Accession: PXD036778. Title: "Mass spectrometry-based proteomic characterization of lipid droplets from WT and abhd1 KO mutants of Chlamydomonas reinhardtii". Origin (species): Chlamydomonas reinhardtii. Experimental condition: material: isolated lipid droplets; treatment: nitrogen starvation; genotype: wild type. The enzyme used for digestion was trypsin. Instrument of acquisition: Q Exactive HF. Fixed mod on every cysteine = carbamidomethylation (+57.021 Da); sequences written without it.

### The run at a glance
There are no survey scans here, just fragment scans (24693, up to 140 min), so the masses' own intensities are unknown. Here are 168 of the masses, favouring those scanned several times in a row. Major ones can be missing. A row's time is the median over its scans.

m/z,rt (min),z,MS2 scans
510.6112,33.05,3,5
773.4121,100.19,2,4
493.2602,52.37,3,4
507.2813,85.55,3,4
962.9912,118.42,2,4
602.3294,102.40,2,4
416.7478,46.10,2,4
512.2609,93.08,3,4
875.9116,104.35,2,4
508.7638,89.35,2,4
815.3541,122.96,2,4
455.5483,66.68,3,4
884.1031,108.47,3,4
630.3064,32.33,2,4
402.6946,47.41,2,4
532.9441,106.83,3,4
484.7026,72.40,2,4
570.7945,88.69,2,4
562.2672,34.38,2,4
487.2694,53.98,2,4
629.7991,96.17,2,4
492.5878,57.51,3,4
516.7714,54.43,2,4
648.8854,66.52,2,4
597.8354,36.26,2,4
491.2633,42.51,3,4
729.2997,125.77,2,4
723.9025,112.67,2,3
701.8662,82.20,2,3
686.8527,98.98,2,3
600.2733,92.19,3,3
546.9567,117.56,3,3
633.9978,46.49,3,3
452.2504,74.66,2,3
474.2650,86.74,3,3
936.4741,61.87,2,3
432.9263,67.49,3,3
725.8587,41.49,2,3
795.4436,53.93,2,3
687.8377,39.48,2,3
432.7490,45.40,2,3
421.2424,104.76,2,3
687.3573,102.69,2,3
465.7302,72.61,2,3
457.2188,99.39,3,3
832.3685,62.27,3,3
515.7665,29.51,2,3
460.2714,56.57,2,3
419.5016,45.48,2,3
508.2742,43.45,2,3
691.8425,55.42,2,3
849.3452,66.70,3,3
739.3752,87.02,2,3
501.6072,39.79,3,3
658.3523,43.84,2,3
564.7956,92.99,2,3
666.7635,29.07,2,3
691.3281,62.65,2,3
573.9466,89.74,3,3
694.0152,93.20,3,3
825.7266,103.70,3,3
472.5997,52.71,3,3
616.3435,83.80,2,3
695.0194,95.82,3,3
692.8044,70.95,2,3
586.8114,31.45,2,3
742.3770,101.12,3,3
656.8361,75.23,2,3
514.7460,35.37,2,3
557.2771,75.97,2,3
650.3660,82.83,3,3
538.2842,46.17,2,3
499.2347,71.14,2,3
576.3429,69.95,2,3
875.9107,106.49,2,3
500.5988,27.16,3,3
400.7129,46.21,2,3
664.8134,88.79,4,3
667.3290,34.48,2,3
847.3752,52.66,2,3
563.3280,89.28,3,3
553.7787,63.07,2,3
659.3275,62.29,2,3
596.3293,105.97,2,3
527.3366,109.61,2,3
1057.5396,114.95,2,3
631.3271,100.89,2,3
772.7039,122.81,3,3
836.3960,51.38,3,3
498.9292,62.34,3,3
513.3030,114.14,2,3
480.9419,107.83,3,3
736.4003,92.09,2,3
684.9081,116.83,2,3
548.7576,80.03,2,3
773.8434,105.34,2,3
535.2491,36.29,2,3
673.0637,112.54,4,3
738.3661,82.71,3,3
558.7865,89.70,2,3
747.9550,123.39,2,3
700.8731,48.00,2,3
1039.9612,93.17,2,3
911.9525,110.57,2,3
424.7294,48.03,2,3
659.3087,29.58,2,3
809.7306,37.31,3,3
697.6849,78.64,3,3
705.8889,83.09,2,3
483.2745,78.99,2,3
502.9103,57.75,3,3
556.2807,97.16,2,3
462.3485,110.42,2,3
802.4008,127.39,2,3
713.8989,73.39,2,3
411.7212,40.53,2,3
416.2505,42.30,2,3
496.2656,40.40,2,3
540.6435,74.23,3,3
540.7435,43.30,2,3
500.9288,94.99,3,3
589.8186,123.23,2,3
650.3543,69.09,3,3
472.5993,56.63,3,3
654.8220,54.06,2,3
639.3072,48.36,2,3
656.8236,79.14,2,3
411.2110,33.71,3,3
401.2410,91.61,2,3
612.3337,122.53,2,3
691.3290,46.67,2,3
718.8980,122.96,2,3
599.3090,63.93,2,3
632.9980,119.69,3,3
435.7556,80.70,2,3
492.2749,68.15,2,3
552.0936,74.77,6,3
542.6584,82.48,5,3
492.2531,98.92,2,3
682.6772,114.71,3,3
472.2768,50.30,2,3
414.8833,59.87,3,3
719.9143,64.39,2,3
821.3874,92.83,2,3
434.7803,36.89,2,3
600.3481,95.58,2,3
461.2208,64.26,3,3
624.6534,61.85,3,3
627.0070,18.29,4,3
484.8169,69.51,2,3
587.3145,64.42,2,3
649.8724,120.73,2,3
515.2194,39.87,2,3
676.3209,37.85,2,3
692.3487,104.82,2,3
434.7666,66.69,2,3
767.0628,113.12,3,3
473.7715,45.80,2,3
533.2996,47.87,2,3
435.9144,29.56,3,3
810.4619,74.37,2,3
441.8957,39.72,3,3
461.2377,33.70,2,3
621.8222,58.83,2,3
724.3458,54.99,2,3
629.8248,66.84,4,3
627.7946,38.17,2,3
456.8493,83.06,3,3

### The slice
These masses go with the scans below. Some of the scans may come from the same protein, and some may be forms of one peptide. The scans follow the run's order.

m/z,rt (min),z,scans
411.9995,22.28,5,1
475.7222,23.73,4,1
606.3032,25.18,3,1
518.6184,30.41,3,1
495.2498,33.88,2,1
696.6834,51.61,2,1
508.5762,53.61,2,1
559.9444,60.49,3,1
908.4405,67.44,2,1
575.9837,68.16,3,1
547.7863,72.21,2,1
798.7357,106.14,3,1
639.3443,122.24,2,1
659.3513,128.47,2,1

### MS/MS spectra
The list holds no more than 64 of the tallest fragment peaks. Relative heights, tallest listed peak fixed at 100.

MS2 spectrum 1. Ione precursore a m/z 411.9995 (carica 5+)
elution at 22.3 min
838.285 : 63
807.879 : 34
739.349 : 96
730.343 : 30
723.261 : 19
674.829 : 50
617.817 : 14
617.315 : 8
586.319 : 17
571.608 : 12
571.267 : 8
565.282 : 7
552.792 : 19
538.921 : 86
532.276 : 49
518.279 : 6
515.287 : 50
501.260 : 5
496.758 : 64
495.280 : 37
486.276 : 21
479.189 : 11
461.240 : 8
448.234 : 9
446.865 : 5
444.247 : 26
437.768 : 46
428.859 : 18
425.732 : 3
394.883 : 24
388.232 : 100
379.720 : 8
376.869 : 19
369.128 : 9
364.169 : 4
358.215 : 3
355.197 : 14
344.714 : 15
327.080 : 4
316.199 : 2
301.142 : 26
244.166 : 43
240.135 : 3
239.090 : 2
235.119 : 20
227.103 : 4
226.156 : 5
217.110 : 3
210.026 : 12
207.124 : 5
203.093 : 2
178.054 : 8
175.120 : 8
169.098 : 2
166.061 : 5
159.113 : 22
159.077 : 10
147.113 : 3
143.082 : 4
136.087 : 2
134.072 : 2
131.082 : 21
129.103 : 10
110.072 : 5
What each peak is: 110.072: immonium H, 131.082: a2, 159.077: b2, 175.120: y1, 207.124: internal PH-CO, 235.119: internal PH, 344.714: y6++, 355.197: internal ASVP, 379.720: y7-NH3++, 388.232: y7++, 437.768: y8++, 479.189: internal PHED, 486.276: y4-NH3, 495.280: y9++, 538.921: y14+++, 552.792: y10++, 571.267: y15+++, 617.315: y11++, 674.829: y12++, 723.261: internal PHEDED, 730.343: y13-H2O++, 739.349: y13++, 807.879: y14++
Best candidate: SASVPHEDEDDVSGKATRR (very strong, 99%)
Protein: Uncharacterized protein (CHLRE_14g614800v5, A0A2K3CXH2)

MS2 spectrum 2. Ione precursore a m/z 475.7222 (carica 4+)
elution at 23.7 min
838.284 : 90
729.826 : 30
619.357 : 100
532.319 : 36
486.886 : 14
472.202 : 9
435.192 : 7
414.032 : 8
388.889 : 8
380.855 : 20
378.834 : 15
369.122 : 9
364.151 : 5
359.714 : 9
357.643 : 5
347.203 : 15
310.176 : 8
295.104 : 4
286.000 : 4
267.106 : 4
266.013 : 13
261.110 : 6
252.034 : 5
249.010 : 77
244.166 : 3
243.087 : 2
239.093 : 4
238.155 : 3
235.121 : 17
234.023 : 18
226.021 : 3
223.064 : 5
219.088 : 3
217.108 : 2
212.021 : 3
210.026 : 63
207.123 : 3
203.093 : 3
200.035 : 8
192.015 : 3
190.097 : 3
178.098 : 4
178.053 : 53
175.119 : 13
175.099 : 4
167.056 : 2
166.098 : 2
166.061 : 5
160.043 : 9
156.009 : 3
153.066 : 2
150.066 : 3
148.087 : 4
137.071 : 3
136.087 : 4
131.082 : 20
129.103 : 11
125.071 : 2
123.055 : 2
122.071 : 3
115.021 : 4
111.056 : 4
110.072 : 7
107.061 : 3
Compared with scan 1, this peptide measures about 156.10 Da lighter. The peaks in common include that scan's y1. Moved by the same mass, divided by the ion's charge: that scan's y7++ to 310.176 (y6++ here), y8++ to 359.714 (y7++ here), y14++ to 729.826 (y13++ here), y14+++ to 486.886 (y13+++ here).
What each peak is: 110.072: immonium H, 131.082: a2, 175.119: y1, 207.123: y6+++, 238.155: y4++, 310.176: y6++, 347.203: y3, 359.714: y7++, 486.886: y13+++, 532.319: y5, 619.357: y6, 729.826: y13++
Best candidate: SASVPHEDEDDVSGKATR (strong, 90%)
Protein: Uncharacterized protein (CHLRE_14g614800v5, A0A2K3CXH2)

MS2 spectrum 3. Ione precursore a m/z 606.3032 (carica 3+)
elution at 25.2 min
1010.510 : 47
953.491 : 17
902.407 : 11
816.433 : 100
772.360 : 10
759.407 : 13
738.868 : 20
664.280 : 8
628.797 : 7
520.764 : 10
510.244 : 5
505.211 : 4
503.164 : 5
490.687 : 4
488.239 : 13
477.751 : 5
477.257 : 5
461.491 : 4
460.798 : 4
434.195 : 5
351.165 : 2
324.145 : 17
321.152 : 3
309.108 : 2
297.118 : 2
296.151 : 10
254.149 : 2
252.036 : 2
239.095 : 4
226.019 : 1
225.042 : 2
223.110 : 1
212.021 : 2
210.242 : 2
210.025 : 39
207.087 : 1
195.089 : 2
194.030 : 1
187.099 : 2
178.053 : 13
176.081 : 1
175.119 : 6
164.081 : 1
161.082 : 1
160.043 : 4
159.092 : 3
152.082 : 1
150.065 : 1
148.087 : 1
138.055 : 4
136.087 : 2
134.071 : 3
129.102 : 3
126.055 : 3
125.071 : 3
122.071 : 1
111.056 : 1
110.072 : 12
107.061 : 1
What each peak is: 110.072: immonium H, 159.092: immonium W, 175.119: y1, 195.089: internal GH, 296.151: a2, 324.145: b2, 434.195: b3-H2O, 738.868: y14-NH3++, 759.407: y6, 772.360: b14++, 816.433: y7, 953.491: y8, 1010.510: y9
Best candidate: HWQGQGLGHGQQQTVR (strong, 90%)
Protein: Uncharacterized protein (CHLRE_03g196700v5, A0A2K3DYQ2)

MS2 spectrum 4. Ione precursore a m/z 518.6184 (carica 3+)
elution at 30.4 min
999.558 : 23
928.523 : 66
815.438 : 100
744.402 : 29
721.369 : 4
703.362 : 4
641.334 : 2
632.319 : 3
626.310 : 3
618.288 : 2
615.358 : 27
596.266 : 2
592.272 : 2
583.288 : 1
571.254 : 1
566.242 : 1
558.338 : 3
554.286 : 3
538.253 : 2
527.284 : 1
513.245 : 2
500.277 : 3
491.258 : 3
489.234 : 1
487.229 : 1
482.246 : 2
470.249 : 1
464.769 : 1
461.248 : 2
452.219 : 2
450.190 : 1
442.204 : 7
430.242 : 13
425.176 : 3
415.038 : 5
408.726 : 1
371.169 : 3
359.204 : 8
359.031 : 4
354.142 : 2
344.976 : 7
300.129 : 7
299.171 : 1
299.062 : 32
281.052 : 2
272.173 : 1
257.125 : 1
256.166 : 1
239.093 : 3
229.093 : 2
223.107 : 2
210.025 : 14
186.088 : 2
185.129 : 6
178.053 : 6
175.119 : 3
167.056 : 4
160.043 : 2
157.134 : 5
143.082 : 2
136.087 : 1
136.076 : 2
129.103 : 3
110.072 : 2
What each peak is: 143.082: internal AA, 157.134: a2, 175.119: y1, 185.129: b2, 186.088: internal AN, 229.093: internal NN, 256.166: b3, 257.125: internal AAN, 299.171: internal NAI, 300.129: internal ANN, 359.204: y3, 371.169: internal AANN, 430.242: y4, 464.769: y9++, 558.338: y5, 615.358: y6, 641.334: y13-NH3++, 744.402: y7, 815.438: y8, 928.523: y9, 999.558: y10
Best candidate: IAAANNAIAEGKAPSR (very strong, 99%)
Protein: peptide-methionine (S)-S-oxide reductase (CHLRE_08g380300v5, A0A2K3DI00)

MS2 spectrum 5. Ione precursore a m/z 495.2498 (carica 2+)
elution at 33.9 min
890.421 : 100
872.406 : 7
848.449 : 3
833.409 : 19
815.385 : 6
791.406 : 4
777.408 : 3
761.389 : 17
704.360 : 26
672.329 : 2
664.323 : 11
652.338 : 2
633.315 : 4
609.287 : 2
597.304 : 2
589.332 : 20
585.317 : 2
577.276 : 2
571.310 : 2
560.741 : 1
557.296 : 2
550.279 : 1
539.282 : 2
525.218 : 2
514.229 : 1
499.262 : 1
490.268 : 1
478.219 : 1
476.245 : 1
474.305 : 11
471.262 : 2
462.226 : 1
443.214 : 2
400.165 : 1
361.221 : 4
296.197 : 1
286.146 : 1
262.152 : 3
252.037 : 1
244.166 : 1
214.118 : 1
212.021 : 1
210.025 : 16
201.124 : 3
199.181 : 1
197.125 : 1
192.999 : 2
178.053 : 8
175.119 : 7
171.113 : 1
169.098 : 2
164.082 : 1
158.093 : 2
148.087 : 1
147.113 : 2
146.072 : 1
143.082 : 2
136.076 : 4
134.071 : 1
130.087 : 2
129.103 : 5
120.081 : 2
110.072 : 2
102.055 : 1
What each peak is: 102.055: immonium E, 129.103: a2, 158.093: y1-NH3, 175.119: y1, 262.152: y2, 361.221: y3, 443.214: internal DDLV, 474.305: y4, 589.332: y5, 704.360: y6, 815.385: b8, 833.409: y7, 872.406: y8-H2O, 890.421: y8
Best candidate: VGEDDLVSR (very strong, 99%)
Protein: Cytidyltransferase-like domain-containing protein (CHLRE_06g278116v5, A0A2K3DNV8)

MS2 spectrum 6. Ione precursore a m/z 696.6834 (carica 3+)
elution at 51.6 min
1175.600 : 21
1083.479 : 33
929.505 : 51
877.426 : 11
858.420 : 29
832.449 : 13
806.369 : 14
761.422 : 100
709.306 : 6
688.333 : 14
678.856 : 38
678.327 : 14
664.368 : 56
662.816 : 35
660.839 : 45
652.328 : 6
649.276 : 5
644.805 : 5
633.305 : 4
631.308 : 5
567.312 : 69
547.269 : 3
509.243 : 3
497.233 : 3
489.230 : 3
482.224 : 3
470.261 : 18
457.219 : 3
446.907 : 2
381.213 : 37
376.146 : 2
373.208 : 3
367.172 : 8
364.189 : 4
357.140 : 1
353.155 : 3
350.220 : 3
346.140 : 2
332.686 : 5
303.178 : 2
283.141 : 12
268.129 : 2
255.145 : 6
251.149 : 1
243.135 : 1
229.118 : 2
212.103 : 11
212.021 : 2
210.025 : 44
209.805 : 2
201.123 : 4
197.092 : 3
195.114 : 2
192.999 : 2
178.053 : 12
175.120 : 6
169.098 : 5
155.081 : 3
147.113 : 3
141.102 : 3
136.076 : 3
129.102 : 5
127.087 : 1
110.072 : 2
What each peak is: 127.087: internal PG-CO, 129.102: y1-H2O, 141.102: internal AP-CO, 147.113: y1, 155.081: internal PG, 169.098: internal AP, 195.114: internal PP, 201.123: b2, 212.103: internal PGG, 283.141: internal APGG, 332.686: y6++, 373.208: y3, 381.213: y7++, 470.261: y4, 567.312: y5, 664.368: y6, 761.422: y7, 806.369: b9, 832.449: y8, 929.505: y9
Best candidate: SLTM(+15.99)ASGAAAPGGAPAPPPPPEK (very strong, 99%)
Protein: C2 domain-containing protein (CHLRE_12g559450v5, A0A2K3D5L8)

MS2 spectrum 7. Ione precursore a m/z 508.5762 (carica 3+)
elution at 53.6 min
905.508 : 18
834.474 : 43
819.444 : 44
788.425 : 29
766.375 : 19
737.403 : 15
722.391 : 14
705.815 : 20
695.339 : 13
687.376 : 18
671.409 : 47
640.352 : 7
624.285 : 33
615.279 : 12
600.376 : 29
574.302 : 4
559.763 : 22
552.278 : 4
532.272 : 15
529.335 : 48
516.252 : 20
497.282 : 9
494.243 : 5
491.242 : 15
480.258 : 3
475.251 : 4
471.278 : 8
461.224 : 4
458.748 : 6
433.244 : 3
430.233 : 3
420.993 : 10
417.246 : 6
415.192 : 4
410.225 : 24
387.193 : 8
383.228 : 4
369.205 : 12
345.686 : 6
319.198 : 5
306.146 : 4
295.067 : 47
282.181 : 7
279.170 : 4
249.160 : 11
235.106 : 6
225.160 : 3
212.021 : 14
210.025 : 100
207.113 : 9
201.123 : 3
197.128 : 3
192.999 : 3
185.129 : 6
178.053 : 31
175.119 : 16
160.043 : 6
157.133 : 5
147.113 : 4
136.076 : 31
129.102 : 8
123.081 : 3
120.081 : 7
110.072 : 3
What each peak is: 120.081: immonium F, 136.076: immonium Y, 175.119: y1, 249.160: a2, 345.686: y5++, 387.193: y3, 516.252: y8++, 559.763: y9++, 615.279: y10-H2O++, 624.285: y10++, 705.815: y11++
Best candidate: LYESPDEFRPDR (very strong, 99%)
Protein: Cytochrome P450 (CHLRE_05g234100v5, A0A2K3DRX5)

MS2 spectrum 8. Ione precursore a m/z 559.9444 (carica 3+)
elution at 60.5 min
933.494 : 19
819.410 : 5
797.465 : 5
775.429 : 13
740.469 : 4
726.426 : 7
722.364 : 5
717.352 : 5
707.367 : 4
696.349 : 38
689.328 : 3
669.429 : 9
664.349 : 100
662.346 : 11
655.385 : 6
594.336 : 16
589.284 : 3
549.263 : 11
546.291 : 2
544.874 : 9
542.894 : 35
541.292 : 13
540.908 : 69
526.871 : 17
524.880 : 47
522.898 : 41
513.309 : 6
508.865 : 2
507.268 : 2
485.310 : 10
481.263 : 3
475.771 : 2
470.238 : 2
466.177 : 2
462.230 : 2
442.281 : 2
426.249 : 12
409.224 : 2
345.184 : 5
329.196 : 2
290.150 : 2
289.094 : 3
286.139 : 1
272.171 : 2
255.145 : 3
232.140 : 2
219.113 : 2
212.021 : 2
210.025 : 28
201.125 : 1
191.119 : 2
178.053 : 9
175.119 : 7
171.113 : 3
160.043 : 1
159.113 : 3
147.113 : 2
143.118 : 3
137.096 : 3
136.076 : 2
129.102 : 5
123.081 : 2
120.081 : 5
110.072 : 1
What each peak is: 120.081: immonium F, 136.076: immonium Y, 143.118: a2, 171.113: b2, 175.119: y1, 232.140: y2, 286.139: b3, 329.196: y3, 409.224: y4-NH3, 426.249: y4, 594.336: y6, 664.349: y12-CH4SO++, 696.349: y12++
Best candidate: VADPYRSM(+15.99)FPAPPGR picked at isotope +1 (moderate, 75%)
Protein: C2 domain-containing protein (CHLRE_12g559450v5, A0A2K3D5L8), if the peptide is right

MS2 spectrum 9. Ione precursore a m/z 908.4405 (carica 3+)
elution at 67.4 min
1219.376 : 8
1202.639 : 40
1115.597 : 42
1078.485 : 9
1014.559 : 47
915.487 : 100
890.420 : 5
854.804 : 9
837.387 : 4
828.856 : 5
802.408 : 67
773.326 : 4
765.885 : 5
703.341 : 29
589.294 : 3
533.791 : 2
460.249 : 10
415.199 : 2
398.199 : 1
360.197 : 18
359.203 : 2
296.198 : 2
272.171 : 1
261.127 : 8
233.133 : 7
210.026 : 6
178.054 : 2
What each peak is: 233.133: a2, 261.127: b2, 272.171: y2, 296.198: b3-CH4SO, 359.203: y3, 360.197: b3, 460.249: y4, 589.294: y5, 703.341: y6, 802.408: y7, 915.487: y8, 1014.559: y9, 1115.597: y10, 1202.639: y11
Best candidate: M(+15.99)LVTNDTKDEEQTSTVIVNETSPR (very strong, 99%)
Protein: C2 domain-containing protein (CHLRE_12g559450v5, A0A2K3D5L8)

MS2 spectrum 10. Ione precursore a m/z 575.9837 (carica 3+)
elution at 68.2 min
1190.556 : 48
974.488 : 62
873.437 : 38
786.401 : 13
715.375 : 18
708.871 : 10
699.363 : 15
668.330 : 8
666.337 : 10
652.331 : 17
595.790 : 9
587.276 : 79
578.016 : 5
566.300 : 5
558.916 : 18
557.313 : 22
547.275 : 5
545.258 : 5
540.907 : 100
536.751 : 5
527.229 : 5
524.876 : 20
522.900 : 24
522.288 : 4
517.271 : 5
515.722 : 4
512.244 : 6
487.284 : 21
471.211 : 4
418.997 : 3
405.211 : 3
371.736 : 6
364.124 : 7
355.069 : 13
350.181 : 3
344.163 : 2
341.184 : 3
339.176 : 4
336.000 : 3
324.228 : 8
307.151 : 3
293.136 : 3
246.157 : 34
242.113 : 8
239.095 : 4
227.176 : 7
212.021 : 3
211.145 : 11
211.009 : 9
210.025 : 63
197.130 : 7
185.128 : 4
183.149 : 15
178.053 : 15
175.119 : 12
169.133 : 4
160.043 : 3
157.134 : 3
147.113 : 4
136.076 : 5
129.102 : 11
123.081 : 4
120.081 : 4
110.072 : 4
What each peak is: 169.133: a2, 175.119: y1, 183.149: internal PI-CO, 197.130: b2, 211.145: internal PI, 227.176: internal IL, 246.157: y2, 324.228: internal PIL, 344.163: y3-NH3, 536.751: y10-NH3++, 545.258: y10++, 587.276: y5, 595.790: y11++, 652.331: y12++, 708.871: y13++, 715.375: y6, 786.401: y7, 873.437: y8, 974.488: y9, 1190.556: y11
Best candidate: VPILLTDTSAKPEDAR (very strong, 99%)
Protein: EF-hand domain-containing protein (CHLRE_08g375200v5, A0A2K3DHN4)

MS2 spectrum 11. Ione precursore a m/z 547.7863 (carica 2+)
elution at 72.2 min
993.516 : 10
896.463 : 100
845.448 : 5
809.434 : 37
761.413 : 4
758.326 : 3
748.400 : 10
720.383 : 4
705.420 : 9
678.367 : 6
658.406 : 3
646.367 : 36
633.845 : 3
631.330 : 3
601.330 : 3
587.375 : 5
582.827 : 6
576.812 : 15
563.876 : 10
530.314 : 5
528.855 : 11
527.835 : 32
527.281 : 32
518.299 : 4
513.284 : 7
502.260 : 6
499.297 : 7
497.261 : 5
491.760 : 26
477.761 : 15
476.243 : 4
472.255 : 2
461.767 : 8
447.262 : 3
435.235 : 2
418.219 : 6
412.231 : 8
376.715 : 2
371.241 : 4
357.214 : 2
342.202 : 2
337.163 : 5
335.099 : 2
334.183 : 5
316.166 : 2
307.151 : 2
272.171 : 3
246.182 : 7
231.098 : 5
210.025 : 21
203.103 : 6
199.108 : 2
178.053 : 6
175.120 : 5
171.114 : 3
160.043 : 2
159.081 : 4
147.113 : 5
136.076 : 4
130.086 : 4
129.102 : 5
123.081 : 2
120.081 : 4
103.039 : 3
What each peak is: 120.081: immonium F, 136.076: immonium Y, 171.114: a2, 175.120: y1, 199.108: b2, 272.171: y2, 371.241: y3, 472.255: internal FQVP, 497.261: y8++, 499.297: y4, 646.367: y5, 809.434: y6, 896.463: y7, 993.516: y8
Best candidate: TPSYFQVPR (very strong, 99%)
Protein: Protein kinase domain-containing protein (CHLRE_08g379500v5, A0A2K3DHY5)

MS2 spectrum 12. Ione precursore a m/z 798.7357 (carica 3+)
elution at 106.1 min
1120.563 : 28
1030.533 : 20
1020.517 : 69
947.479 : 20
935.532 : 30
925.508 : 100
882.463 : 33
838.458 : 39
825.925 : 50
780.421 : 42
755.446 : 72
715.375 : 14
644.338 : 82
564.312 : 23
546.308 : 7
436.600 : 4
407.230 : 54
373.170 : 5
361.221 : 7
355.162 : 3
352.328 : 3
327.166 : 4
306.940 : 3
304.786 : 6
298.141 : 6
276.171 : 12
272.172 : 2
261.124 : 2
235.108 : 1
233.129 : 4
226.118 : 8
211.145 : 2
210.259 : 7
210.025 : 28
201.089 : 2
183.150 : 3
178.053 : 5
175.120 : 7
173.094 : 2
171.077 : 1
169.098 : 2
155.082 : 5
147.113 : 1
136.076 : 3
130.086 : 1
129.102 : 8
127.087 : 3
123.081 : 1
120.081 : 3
What each peak is: 120.081: immonium F, 127.087: a2, 155.082: b2, 169.098: internal PA, 173.094: internal AE-CO, 175.120: y1, 183.150: internal LP-CO, 201.089: internal AE, 211.145: internal LP, 226.118: b3, 298.141: internal PAE, 327.166: a4, 355.162: b4, 361.221: y3, 373.170: internal ADSV, 644.338: y6, 715.375: y7, 825.925: y15++, 882.463: y16++, 925.508: y9, 1020.517: y18++, 1120.563: y20++
Best candidate: GPAEFELPERDVEPLAPADSVR (strong, 90%)
Protein: SAM domain-containing protein (CHLRE_16g687966v5, A0A2K3CW66)

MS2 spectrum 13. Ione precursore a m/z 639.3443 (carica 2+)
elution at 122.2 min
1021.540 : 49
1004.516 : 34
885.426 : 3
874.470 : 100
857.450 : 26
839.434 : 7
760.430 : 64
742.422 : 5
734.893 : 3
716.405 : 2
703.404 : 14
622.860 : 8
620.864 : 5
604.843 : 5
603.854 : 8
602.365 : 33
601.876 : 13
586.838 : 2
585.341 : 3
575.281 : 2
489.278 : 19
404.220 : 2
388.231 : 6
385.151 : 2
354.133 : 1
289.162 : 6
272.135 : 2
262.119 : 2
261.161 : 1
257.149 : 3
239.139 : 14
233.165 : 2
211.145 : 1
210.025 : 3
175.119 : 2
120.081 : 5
What each peak is: 120.081: immonium F, 175.119: y1, 233.165: internal IF-CO, 239.139: b2-H2O, 257.149: b2, 261.161: internal IF, 404.220: b3, 857.450: y8-NH3, 874.470: y8, 1021.540: y9
Best candidate: (+42.01)-TIFGRAGMQVR (very weak, 30%)
Protein: Aspartate aminotransferase (CHLRE_09g387726v5, A8J129), if the peptide is right

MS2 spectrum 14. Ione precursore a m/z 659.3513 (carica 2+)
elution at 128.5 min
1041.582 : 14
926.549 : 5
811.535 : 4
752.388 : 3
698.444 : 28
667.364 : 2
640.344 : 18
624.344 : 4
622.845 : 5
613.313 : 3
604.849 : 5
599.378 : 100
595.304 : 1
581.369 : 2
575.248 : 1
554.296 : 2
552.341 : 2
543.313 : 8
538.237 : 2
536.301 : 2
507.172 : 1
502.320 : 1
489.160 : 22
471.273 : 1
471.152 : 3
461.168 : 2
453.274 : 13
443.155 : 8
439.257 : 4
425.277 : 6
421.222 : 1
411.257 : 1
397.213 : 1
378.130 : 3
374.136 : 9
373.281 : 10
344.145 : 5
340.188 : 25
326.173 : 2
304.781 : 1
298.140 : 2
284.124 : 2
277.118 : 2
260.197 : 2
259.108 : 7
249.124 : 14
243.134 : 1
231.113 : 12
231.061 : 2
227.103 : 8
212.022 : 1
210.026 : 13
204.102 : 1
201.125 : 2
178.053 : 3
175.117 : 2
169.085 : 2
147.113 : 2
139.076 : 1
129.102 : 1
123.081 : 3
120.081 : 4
What each peak is: 120.081: immonium F, 129.102: y1-H2O, 147.113: y1, 227.103: internal PE, 231.061: internal DD, 243.134: internal EL, 249.124: a2, 259.108: b2-H2O, 260.197: y2, 277.118: b2, 326.173: internal VPE, 340.188: internal PEL, 344.145: internal DDL, 373.281: y3, 374.136: b3-H2O, 378.130: internal FDD, 439.257: internal LVPE, 453.274: internal PELL, 489.160: b4-H2O, 502.320: y4, 507.172: b4, 581.369: y5-H2O, 599.378: y5, 698.444: y6, 811.535: y7, 926.549: y8, 1041.582: y9
Best candidate: EFDDLVPELLK (very strong, 99%)
Protein: MICOS complex subunit MIC10 (CHLRE_12g515150v5, A8JHD6)

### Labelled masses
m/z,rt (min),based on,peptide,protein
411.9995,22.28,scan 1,SASVPHEDEDDVSGKATRR,Uncharacterized protein (A0A2K3CXH2)
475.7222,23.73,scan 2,SASVPHEDEDDVSGKATR,Uncharacterized protein (A0A2K3CXH2)
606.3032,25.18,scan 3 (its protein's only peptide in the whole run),HWQGQGLGHGQQQTVR,Uncharacterized protein (A0A2K3DYQ2) (rests on one peptide)
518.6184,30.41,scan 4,IAAANNAIAEGKAPSR,peptide-methionine (S)-S-oxide reductase (A0A2K3DI00)
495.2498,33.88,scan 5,VGEDDLVSR,Cytidyltransferase-like domain-containing protein (A0A2K3DNV8)
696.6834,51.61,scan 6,SLTM(+15.99)ASGAAAPGGAPAPPPPPEK,C2 domain-containing protein (A0A2K3D5L8)
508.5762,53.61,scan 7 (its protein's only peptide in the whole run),LYESPDEFRPDR,Cytochrome P450 (A0A2K3DRX5) (rests on one peptide)
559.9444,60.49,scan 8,VADPYRSM(+15.99)FPAPPGR picked at isotope +1 (uncertain),"C2 domain-containing protein (A0A2K3D5L8), if the peptide is right"
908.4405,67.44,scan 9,M(+15.99)LVTNDTKDEEQTSTVIVNETSPR,C2 domain-containing protein (A0A2K3D5L8)
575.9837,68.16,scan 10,VPILLTDTSAKPEDAR,EF-hand domain-containing protein (A0A2K3DHN4)
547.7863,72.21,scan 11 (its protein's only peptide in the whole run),TPSYFQVPR,Protein kinase domain-containing protein (A0A2K3DHY5) (rests on one peptide)
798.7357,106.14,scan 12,GPAEFELPERDVEPLAPADSVR,SAM domain-containing protein (A0A2K3CW66)
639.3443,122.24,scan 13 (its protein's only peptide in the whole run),(+42.01)-TIFGRAGMQVR (only a guess),"Aspartate aminotransferase (A8J129), if the peptide is right (rests on one peptide)"
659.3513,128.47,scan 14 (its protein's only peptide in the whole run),EFDDLVPELLK,MICOS complex subunit MIC10 (A8JHD6) (rests on one peptide)

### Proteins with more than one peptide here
- Scans 1 and 2: 2 peptides of Uncharacterized protein (CHLRE_14g614800v5, A0A2K3CXH2). These scans cover residues 80-98 of its 103 residues.
- Scans 6 and 9: 2 peptides of C2 domain-containing protein (CHLRE_12g559450v5, A0A2K3D5L8). These scans cover residues 404-426 and 586-609 of its 701 residues. Scan 8 may belong here too.